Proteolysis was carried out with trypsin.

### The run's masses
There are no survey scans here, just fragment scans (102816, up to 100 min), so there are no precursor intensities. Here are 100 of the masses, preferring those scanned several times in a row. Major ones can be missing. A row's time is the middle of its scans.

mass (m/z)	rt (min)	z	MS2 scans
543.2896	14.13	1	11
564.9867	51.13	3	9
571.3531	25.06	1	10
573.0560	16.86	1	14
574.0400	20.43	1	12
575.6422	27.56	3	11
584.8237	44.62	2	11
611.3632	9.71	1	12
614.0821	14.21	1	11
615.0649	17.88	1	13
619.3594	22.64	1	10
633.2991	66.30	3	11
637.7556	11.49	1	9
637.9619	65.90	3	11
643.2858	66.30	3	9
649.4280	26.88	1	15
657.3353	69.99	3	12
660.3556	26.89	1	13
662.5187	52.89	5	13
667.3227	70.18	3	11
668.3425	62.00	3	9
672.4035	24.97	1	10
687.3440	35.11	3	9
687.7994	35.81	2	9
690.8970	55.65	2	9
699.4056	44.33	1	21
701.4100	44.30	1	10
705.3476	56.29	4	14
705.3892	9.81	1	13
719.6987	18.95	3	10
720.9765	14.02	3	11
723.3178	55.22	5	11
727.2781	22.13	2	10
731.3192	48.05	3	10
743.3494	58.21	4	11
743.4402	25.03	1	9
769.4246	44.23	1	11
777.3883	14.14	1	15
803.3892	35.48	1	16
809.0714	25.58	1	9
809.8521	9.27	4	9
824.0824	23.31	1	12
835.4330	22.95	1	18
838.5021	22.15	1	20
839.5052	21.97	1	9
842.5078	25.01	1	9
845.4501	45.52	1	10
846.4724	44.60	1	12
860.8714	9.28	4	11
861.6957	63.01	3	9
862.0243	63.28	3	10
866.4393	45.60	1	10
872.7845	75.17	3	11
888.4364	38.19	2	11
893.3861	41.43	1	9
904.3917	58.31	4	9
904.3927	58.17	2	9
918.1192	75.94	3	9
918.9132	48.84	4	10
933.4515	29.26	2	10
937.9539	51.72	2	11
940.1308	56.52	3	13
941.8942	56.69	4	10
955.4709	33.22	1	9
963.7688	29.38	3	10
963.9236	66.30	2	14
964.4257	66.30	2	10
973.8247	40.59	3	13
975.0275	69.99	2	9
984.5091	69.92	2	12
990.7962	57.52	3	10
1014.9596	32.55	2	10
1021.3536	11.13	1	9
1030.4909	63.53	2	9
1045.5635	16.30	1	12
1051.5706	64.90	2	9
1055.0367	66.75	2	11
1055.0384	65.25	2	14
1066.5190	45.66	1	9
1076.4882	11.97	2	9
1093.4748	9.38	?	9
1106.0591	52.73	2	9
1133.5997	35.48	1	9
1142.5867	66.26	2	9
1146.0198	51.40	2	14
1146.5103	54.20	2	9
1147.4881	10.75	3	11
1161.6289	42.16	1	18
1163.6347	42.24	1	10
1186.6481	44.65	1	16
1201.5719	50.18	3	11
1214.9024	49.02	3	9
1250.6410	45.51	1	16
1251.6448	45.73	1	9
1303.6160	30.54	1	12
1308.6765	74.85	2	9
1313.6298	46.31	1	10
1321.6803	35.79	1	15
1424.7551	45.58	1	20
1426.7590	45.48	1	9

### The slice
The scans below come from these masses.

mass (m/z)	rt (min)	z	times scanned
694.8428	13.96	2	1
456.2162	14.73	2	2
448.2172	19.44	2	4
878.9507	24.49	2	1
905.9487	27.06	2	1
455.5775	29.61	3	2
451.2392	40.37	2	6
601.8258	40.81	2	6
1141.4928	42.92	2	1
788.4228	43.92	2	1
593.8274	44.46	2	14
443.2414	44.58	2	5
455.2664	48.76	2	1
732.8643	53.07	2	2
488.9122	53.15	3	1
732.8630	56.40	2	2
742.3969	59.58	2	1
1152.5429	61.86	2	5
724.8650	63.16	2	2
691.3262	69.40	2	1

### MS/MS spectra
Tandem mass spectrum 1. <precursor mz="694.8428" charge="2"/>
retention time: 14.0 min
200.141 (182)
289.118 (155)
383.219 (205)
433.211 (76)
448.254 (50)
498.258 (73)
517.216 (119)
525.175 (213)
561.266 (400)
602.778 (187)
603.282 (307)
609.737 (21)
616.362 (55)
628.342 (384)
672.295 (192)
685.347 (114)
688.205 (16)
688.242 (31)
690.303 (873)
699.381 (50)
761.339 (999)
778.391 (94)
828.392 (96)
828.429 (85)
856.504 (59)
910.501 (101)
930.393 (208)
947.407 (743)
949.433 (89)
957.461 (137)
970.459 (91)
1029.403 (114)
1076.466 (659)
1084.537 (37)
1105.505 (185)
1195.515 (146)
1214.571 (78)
Matched peaks: {"y4": 561.266, "y5 +E": 690.303, "y6 +A": 761.339, "y7 +W": 947.407, "y8 +E": 1076.466, "y9++ +K": 602.778, "b5": 628.342, "b6 +A": 699.381, "b7 +E": 828.429, "b8 +E": 957.461, "b10 +QE": 1214.571, "y5-H2O": 672.295, "y7-NH3": 930.393}
Peptide matches:
  LAKEWAEEQER (0.99)

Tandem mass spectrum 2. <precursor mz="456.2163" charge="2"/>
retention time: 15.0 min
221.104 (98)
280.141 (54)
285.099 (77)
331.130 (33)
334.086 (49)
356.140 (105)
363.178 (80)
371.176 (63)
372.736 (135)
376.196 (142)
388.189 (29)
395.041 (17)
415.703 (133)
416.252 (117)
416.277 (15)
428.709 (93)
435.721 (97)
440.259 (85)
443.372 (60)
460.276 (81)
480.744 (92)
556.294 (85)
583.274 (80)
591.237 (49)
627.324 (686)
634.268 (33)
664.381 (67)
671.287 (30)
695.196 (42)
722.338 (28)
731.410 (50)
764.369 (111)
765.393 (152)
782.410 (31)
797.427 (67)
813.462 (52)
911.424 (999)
Matched peaks: {"y4": 556.294, "y5 +A": 627.324, "y6 +H": 764.369, "b2 +M(+15.99)H": 285.099, "b3 +A": 356.140, "b2-CH4SO": 221.104, "b4-CH4SO": 363.178, "p": 911.424, "HAA internal": 280.141}
Peptide matches:
  M(+15.99)HAAYFR (0.85)
  another sequence or form (0.15)

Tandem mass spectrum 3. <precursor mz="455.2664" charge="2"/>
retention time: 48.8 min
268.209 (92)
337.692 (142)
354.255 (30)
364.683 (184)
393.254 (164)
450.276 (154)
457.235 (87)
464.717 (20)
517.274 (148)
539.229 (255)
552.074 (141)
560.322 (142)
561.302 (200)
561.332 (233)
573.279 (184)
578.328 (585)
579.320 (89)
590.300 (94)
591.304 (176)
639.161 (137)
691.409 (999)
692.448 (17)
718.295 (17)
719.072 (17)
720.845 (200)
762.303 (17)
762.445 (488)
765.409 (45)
Matched peaks: {"y3 +FVK": 393.254, "y4 +G": 450.276, "y5 +Q": 578.328, "y6 +I": 691.409, "y7 +A": 762.445, "b5": 517.274, "y5-NH3": 561.302, "y6-NH3++": 337.692}
Peptide matches:
  FAIQGFVK (0.99)

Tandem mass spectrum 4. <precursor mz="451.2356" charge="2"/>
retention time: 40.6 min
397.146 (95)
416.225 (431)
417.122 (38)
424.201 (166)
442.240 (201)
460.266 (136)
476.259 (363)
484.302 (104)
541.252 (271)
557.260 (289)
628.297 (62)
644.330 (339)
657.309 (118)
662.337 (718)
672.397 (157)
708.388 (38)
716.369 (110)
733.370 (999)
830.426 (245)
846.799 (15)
Matched peaks: {"y3 +W(+15.99)VR": 476.259, "y4 +W": 662.337, "y5 +A": 733.370, "y6 +P": 830.426, "y4-H2O": 644.330}
Peptide matches:
  APAWW(+15.99)VR (0.55)
  APAW(+15.99)WVR (0.15)
  another sequence or form (0.30)
Same sequence; the site is what is uncertain.

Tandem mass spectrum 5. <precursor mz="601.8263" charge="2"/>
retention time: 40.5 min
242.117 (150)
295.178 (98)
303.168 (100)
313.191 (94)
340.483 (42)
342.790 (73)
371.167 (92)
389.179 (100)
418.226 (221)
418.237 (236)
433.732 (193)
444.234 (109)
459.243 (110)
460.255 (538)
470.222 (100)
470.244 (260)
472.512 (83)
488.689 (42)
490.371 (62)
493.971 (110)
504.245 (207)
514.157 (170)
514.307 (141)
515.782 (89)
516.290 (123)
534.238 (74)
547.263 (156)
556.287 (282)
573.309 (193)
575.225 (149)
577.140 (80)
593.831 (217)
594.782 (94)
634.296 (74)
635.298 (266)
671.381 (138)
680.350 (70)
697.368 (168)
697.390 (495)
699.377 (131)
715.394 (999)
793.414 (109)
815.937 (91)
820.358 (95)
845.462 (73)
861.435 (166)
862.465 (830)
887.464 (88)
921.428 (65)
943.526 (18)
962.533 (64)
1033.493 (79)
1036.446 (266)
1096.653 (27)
Matched peaks: {"y4": 418.226, "y7 +P(+15.99)LA": 715.394, "y8 +F": 862.465, "y11++ +PSV": 573.309, "y3-H2O": 303.168, "y7-H2O": 697.390, "y9-H2O": 943.526, "y10-H2O++": 515.782, "b5-H2O": 470.244}
Peptide matches:
  GPSVFP(+15.99)LAPSSK (0.35)
  another sequence or form (0.65)

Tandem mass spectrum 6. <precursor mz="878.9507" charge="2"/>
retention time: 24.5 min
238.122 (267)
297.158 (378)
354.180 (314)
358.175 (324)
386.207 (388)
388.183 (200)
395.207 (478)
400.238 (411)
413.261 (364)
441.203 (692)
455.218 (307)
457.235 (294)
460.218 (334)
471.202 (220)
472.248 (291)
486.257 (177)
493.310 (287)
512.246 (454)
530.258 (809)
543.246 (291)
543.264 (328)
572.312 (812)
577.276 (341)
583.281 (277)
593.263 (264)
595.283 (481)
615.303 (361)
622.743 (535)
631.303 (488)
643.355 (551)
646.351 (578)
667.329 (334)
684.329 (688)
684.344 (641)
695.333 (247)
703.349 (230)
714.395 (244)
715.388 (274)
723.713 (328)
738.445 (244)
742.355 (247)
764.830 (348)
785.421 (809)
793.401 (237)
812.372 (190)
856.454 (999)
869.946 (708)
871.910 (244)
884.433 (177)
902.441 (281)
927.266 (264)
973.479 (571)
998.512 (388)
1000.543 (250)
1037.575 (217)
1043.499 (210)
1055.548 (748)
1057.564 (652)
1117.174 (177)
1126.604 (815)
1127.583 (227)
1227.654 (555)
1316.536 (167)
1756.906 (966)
Matched peaks: {"y4": 400.238, "y6 +TA": 572.312, "y7 +A": 643.355, "y8 +A": 714.395, "y9 +A": 785.421, "y10 +A": 856.454, "y13 +GAA": 1055.548, "y14 +A": 1126.604, "y15 +T": 1227.654, "b5": 358.175, "b7 +TA": 530.258, "b8 +T": 631.303, "b14": 1043.499, "b6-H2O": 441.203, "b7-H2O": 512.246, "b9-H2O": 684.329, "p-H2O++": 869.946, "p": 1756.906, "AAPG internal": 297.158}
Peptide matches:
  ASGAATATAGAAAAAATAAPGR (0.90)

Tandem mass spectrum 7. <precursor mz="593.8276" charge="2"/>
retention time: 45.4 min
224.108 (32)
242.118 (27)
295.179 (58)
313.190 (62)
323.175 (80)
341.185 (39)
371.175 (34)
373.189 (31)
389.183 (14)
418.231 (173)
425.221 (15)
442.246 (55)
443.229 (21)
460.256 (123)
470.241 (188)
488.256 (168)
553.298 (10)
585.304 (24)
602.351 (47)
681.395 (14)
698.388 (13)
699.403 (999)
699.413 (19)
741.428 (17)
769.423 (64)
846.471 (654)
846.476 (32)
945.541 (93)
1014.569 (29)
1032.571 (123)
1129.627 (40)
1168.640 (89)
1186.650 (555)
Matched peaks: {"y4": 418.231, "y6 +LA": 602.351, "y7 +P": 699.403, "y8 +F": 846.471, "y9 +V": 945.541, "y10 +S": 1032.571, "y11 +P": 1129.627, "b3 +GPS": 242.118, "b4 +V": 341.185, "b5 +F": 488.256, "b6 +P": 585.304, "b7 +L": 698.388, "b8 +A": 769.423, "y7-H2O": 681.395, "y10-H2O": 1014.569, "b4-H2O": 323.175, "b5-H2O": 470.241, "a4": 313.190, "a5": 460.256, "a8": 741.428, "p": 1186.650, "PLAPSS internal": 553.298}
Peptide matches:
  GPSVFPLAPSSK (0.99)

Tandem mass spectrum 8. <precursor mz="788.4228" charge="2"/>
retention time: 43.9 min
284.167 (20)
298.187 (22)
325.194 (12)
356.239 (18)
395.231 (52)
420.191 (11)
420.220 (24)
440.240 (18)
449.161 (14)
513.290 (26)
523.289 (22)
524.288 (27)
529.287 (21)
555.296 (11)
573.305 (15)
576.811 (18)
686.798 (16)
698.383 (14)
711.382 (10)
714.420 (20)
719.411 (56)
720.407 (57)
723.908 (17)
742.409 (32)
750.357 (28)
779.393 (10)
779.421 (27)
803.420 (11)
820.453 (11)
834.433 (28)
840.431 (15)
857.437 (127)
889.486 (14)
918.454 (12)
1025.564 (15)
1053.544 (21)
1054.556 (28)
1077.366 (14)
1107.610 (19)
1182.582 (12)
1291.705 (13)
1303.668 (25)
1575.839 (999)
Matched peaks: {"y3 +FTK": 395.231, "y4 +Q": 523.289, "y6 +PV": 719.411, "y7 +D": 834.433, "y12++": 723.908, "b6": 742.409, "b7 +D": 857.437, "b9 +PV": 1053.544, "b7-H2O++": 420.220, "a6": 714.420, "a9": 1025.564, "p-H2O++": 779.421, "p": 1575.839, "PVQFT internal": 573.305}
Peptide matches:
  ERIETIDPVQFTK (0.90)

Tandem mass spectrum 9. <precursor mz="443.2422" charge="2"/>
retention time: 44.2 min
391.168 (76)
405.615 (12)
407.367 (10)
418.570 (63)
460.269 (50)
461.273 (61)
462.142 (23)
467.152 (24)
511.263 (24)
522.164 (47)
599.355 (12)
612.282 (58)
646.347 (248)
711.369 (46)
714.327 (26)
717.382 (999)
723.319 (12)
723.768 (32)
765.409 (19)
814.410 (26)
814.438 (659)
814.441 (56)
Matched peaks: {"y3 +WVR": 460.269, "y4 +W": 646.347, "y5 +A": 717.382, "y6 +P": 814.438, "b5": 612.282, "b6 +V": 711.369}
Peptide matches:
  APAWWVR (0.99)

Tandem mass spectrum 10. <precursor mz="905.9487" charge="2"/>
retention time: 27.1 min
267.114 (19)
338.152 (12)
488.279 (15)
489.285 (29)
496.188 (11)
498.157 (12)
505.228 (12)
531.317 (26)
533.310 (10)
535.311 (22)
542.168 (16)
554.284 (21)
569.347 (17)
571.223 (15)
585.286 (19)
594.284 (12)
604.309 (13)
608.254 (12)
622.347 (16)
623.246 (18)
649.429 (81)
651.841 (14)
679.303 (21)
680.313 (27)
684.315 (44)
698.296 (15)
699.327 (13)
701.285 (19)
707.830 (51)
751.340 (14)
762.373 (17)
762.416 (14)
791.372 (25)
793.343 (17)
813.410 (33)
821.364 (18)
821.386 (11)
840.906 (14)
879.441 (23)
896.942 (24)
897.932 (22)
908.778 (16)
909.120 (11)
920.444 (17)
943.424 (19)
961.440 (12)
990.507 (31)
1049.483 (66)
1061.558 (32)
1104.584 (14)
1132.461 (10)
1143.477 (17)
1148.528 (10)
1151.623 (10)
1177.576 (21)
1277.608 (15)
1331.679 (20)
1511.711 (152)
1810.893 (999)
Matched peaks: {"y6": 608.254, "y7 +A": 679.303, "y9 +AA": 821.364, "y10 +V": 920.444, "y11 +E": 1049.483, "y13 +EV": 1277.608, "y14++ +H": 707.830, "y15 +P": 1511.711, "b7": 762.416, "b9 +EV": 990.507, "b10 +A": 1061.558, "y14-NH3++": 699.327, "y16-NH3++": 791.372, "y17-NH3++": 840.906, "p-H2O++": 896.942, "p": 1810.893}
Peptide matches:
  LVSPHEVEVAAADGSSSR (0.99)

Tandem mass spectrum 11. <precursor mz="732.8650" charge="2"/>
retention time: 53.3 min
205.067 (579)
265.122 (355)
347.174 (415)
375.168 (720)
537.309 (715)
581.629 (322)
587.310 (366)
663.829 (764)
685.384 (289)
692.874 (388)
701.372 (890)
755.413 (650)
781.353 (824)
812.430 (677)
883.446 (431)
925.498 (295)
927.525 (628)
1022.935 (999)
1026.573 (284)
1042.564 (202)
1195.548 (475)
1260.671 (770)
Matched peaks: {"y4": 537.309, "y6 +AF": 755.413, "y7 +G": 812.430, "y8 +L": 925.498, "y9 +T": 1026.573, "y11 +AY": 1260.671, "b2 +GM(+15.99)": 205.067, "b8": 781.353, "b4-CH4SO": 375.168}
Peptide matches:
  GM(+15.99)AYTLGAFFDKK (0.99)

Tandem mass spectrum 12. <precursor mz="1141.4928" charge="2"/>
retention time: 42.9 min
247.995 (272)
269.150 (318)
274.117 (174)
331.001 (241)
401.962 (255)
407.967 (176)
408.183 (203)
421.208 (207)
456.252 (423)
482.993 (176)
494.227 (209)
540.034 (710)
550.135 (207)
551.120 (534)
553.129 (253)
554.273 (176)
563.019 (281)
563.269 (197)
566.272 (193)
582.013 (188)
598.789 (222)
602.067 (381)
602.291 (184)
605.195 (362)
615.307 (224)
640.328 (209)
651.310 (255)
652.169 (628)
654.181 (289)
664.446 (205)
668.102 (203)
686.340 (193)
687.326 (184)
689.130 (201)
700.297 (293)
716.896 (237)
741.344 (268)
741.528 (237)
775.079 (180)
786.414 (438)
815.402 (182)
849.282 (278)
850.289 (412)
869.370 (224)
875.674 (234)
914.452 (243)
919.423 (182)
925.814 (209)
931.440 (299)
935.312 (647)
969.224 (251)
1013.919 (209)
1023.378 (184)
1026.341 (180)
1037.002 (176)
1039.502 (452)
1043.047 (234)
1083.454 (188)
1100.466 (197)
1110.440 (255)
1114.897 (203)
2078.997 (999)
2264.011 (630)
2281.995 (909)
Matched peaks: {"y4": 554.273, "y7 +EGE": 869.370, "y18++": 1013.919, "b5": 456.252, "b7 +TE": 686.340, "b9 +VE": 914.452, "p": 2281.995}
Peptide matches:
  ALAAETEVEDGPN(+0.98)DEGEMFTR (0.25)
  another sequence or form (0.75)

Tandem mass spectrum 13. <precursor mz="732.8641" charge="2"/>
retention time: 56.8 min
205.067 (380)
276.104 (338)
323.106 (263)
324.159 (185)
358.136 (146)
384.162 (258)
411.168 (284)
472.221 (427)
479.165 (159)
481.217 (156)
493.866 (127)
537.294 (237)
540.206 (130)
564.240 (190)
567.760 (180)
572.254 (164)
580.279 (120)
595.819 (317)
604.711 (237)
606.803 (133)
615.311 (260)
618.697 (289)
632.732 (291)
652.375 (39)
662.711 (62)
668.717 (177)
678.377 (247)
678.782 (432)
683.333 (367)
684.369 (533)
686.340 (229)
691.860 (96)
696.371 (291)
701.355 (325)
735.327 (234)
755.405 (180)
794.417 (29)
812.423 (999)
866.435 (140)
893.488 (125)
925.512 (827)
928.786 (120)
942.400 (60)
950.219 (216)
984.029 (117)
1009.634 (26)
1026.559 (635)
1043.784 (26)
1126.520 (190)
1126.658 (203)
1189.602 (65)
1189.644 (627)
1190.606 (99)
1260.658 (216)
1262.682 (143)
The same precursor as scan 11, but 3 min later. The peaks in common include that scan's b2, y6, y7, y8, y9 and y11.
Matched peaks: {"y4": 537.294, "y5 +F": 684.369, "y6 +A": 755.405, "y7 +G": 812.423, "y8 +L": 925.512, "y9 +T": 1026.559, "y10 +Y": 1189.644, "y11 +A": 1260.658, "b2 +GM(+15.99)": 205.067, "b3 +A": 276.104, "b5 +YT": 540.206, "y7-H2O": 794.417, "b11-CH4SO": 1126.520}
Peptide matches:
  GM(+15.99)AYTLGAFFDKK (0.99)

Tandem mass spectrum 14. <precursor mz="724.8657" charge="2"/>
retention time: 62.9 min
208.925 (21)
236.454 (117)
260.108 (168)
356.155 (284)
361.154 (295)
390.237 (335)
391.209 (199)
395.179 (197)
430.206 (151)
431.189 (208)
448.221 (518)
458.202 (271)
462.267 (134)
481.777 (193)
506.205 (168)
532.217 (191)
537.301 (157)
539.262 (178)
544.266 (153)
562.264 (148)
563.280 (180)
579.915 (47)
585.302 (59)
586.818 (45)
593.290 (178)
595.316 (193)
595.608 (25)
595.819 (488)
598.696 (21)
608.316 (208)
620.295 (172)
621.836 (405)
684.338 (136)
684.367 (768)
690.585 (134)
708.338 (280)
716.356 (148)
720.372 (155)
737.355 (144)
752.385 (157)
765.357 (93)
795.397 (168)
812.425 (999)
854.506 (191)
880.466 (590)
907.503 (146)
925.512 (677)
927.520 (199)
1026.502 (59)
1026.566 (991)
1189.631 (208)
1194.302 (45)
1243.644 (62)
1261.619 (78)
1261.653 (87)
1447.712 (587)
Relative to scan 13, the neutral mass is about 16.00 Da lighter. The peaks in common include scan 13's y4, y5, y7, y8, y9 and y10. Shifted by that mass: scan 13's b3 to 260.108.
Matched peaks: {"y3 +DKK": 390.237, "y4 +F": 537.301, "y5 +F": 684.367, "y7 +GA": 812.425, "y8 +L": 925.512, "y9 +T": 1026.566, "y10 +Y": 1189.631, "y10++": 595.316, "b3 +GMA": 260.108, "b8": 765.357, "y7-NH3": 795.397, "y8-H2O": 907.503, "y11-NH3": 1243.644, "y11-H2O++": 621.836, "b5-H2O": 506.205, "p-NH3++": 716.356}
Peptide matches:
  GMAYTLGAFFDKK (0.99)

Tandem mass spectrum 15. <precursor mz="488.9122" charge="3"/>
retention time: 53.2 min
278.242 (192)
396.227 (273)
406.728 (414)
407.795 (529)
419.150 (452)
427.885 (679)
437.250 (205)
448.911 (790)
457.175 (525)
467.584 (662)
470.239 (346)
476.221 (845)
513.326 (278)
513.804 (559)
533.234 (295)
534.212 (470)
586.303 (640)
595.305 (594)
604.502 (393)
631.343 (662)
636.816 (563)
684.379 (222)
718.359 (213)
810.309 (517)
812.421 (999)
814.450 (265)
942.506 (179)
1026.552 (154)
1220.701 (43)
The same neutral mass as scan 13, in a different charge state, but 4 min earlier. Recurring here: scan 13's y5, y7 and y9.
Matched peaks: {"y5": 684.379, "y7 +GA": 812.421, "y9 +TL": 1026.552, "y10++ +Y": 595.305, "y10-H2O++": 586.303}
Peptide matches:
  GM(+15.99)AYTLGAFFDKK (0.90)

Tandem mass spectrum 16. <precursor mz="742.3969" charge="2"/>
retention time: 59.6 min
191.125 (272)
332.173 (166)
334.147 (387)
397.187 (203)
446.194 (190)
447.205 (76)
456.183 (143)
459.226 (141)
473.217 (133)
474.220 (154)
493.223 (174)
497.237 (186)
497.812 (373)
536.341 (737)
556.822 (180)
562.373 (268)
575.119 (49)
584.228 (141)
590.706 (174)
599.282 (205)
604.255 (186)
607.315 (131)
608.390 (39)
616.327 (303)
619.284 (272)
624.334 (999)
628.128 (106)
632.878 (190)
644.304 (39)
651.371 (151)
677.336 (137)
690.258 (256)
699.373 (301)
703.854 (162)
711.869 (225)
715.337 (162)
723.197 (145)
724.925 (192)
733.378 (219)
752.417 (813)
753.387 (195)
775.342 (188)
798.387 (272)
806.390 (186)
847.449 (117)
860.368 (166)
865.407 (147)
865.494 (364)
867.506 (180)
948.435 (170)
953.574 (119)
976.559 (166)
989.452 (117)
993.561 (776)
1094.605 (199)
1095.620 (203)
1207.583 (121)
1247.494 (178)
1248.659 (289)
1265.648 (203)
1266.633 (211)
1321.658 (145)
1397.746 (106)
Matched peaks: {"y4": 536.341, "y5 +D": 651.371, "y6 +T": 752.417, "y7 +L": 865.494, "y8 +Q": 993.561, "y9 +T": 1094.605, "b6": 619.284, "b9 +LTD": 948.435, "y11-NH3": 1248.659, "y11-H2O++": 624.334, "b5-H2O": 473.217, "b7-NH3": 715.337, "p-H2O++": 733.378}
Peptide matches:
  AFGNTQLTDYIIK (0.99)

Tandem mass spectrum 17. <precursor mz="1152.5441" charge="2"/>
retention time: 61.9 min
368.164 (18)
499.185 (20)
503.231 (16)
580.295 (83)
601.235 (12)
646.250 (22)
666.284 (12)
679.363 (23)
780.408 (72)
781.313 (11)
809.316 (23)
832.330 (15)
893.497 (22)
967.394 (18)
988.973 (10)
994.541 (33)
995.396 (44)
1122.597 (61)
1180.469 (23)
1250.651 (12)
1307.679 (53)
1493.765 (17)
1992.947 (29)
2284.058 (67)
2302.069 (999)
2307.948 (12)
Matched peaks: no ion series assigned
Peptide matches: none found

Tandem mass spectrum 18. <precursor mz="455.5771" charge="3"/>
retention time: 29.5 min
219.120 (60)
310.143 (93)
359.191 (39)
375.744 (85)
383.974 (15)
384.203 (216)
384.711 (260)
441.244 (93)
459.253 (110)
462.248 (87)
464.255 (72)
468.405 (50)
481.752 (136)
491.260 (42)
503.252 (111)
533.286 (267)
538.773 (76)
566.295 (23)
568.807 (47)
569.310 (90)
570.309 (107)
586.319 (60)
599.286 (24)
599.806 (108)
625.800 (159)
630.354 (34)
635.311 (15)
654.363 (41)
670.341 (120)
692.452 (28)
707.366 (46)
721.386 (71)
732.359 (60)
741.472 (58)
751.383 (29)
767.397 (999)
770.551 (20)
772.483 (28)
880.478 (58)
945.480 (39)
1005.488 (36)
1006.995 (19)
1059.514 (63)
Matched peaks: {"y4": 533.286, "y5 +H": 670.341, "y6 +P": 767.397, "y6++": 384.203, "y7 +L": 880.478, "y10++ +AAN": 568.807, "NLPH internal": 462.248}
Peptide matches:
  EVAANLPHVMQR (0.90)

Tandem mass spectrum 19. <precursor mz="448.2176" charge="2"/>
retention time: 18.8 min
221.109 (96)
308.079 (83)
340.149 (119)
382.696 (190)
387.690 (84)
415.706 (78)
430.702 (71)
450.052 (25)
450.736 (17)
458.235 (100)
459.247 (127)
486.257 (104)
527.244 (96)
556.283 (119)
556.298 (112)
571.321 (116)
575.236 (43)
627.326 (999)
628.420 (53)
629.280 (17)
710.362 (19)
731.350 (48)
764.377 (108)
Relative to scan 2, the neutral mass is about 16.00 Da lighter. Shared peaks include scan 2's y4, y5 and y6. Moved by the same mass: scan 2's b3 to 340.149.
Matched peaks: {"y4": 556.283, "y5 +A": 627.326, "y6 +H": 764.377, "y6++": 382.696, "b3 +MHA": 340.149}
Peptide matches:
  MHAAYFR (0.90)

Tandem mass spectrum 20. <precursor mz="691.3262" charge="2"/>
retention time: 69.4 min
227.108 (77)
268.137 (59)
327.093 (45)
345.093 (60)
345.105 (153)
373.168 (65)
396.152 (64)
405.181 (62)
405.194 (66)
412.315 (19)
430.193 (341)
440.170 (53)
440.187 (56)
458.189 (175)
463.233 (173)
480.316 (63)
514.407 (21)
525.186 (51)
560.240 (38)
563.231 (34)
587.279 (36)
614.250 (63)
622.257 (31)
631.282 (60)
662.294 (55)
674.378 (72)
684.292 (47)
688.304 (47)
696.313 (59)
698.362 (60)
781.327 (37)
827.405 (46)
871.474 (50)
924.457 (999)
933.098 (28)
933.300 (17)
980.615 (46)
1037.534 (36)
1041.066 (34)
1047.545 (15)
Matched peaks: {"y5": 698.362, "y6 +E": 827.405, "y7 +P": 924.457, "y8 +I": 1037.534, "b4": 345.105, "b5 +I": 458.189, "b7 +PE": 684.292, "b4-H2O": 327.093, "b5-H2O": 440.170, "a5": 430.193, "PEWFA internal": 631.282}
Peptide matches:
  GGDDIPEWFAFK (0.90)

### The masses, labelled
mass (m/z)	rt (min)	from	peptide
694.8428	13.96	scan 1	LAKEWAEEQER
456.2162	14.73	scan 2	M(+15.99)HAAYFR
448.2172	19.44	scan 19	MHAAYFR
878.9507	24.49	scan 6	ASGAATATAGAAAAAATAAPGR
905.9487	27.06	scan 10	LVSPHEVEVAAADGSSSR
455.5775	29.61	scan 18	EVAANLPHVMQR
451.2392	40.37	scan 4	APAWW(+15.99)VR (uncertain)
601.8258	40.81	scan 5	GPSVFP(+15.99)LAPSSK (only a guess)
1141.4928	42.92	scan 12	ALAAETEVEDGPN(+0.98)DEGEMFTR (only a guess)
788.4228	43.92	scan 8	ERIETIDPVQFTK
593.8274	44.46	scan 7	GPSVFPLAPSSK
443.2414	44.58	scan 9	APAWWVR
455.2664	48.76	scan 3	FAIQGFVK
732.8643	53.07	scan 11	GM(+15.99)AYTLGAFFDKK
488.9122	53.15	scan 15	GM(+15.99)AYTLGAFFDKK
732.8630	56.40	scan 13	GM(+15.99)AYTLGAFFDKK
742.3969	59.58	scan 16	AFGNTQLTDYIIK
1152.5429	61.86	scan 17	not assigned
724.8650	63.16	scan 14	GMAYTLGAFFDKK
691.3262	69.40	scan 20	GGDDIPEWFAFK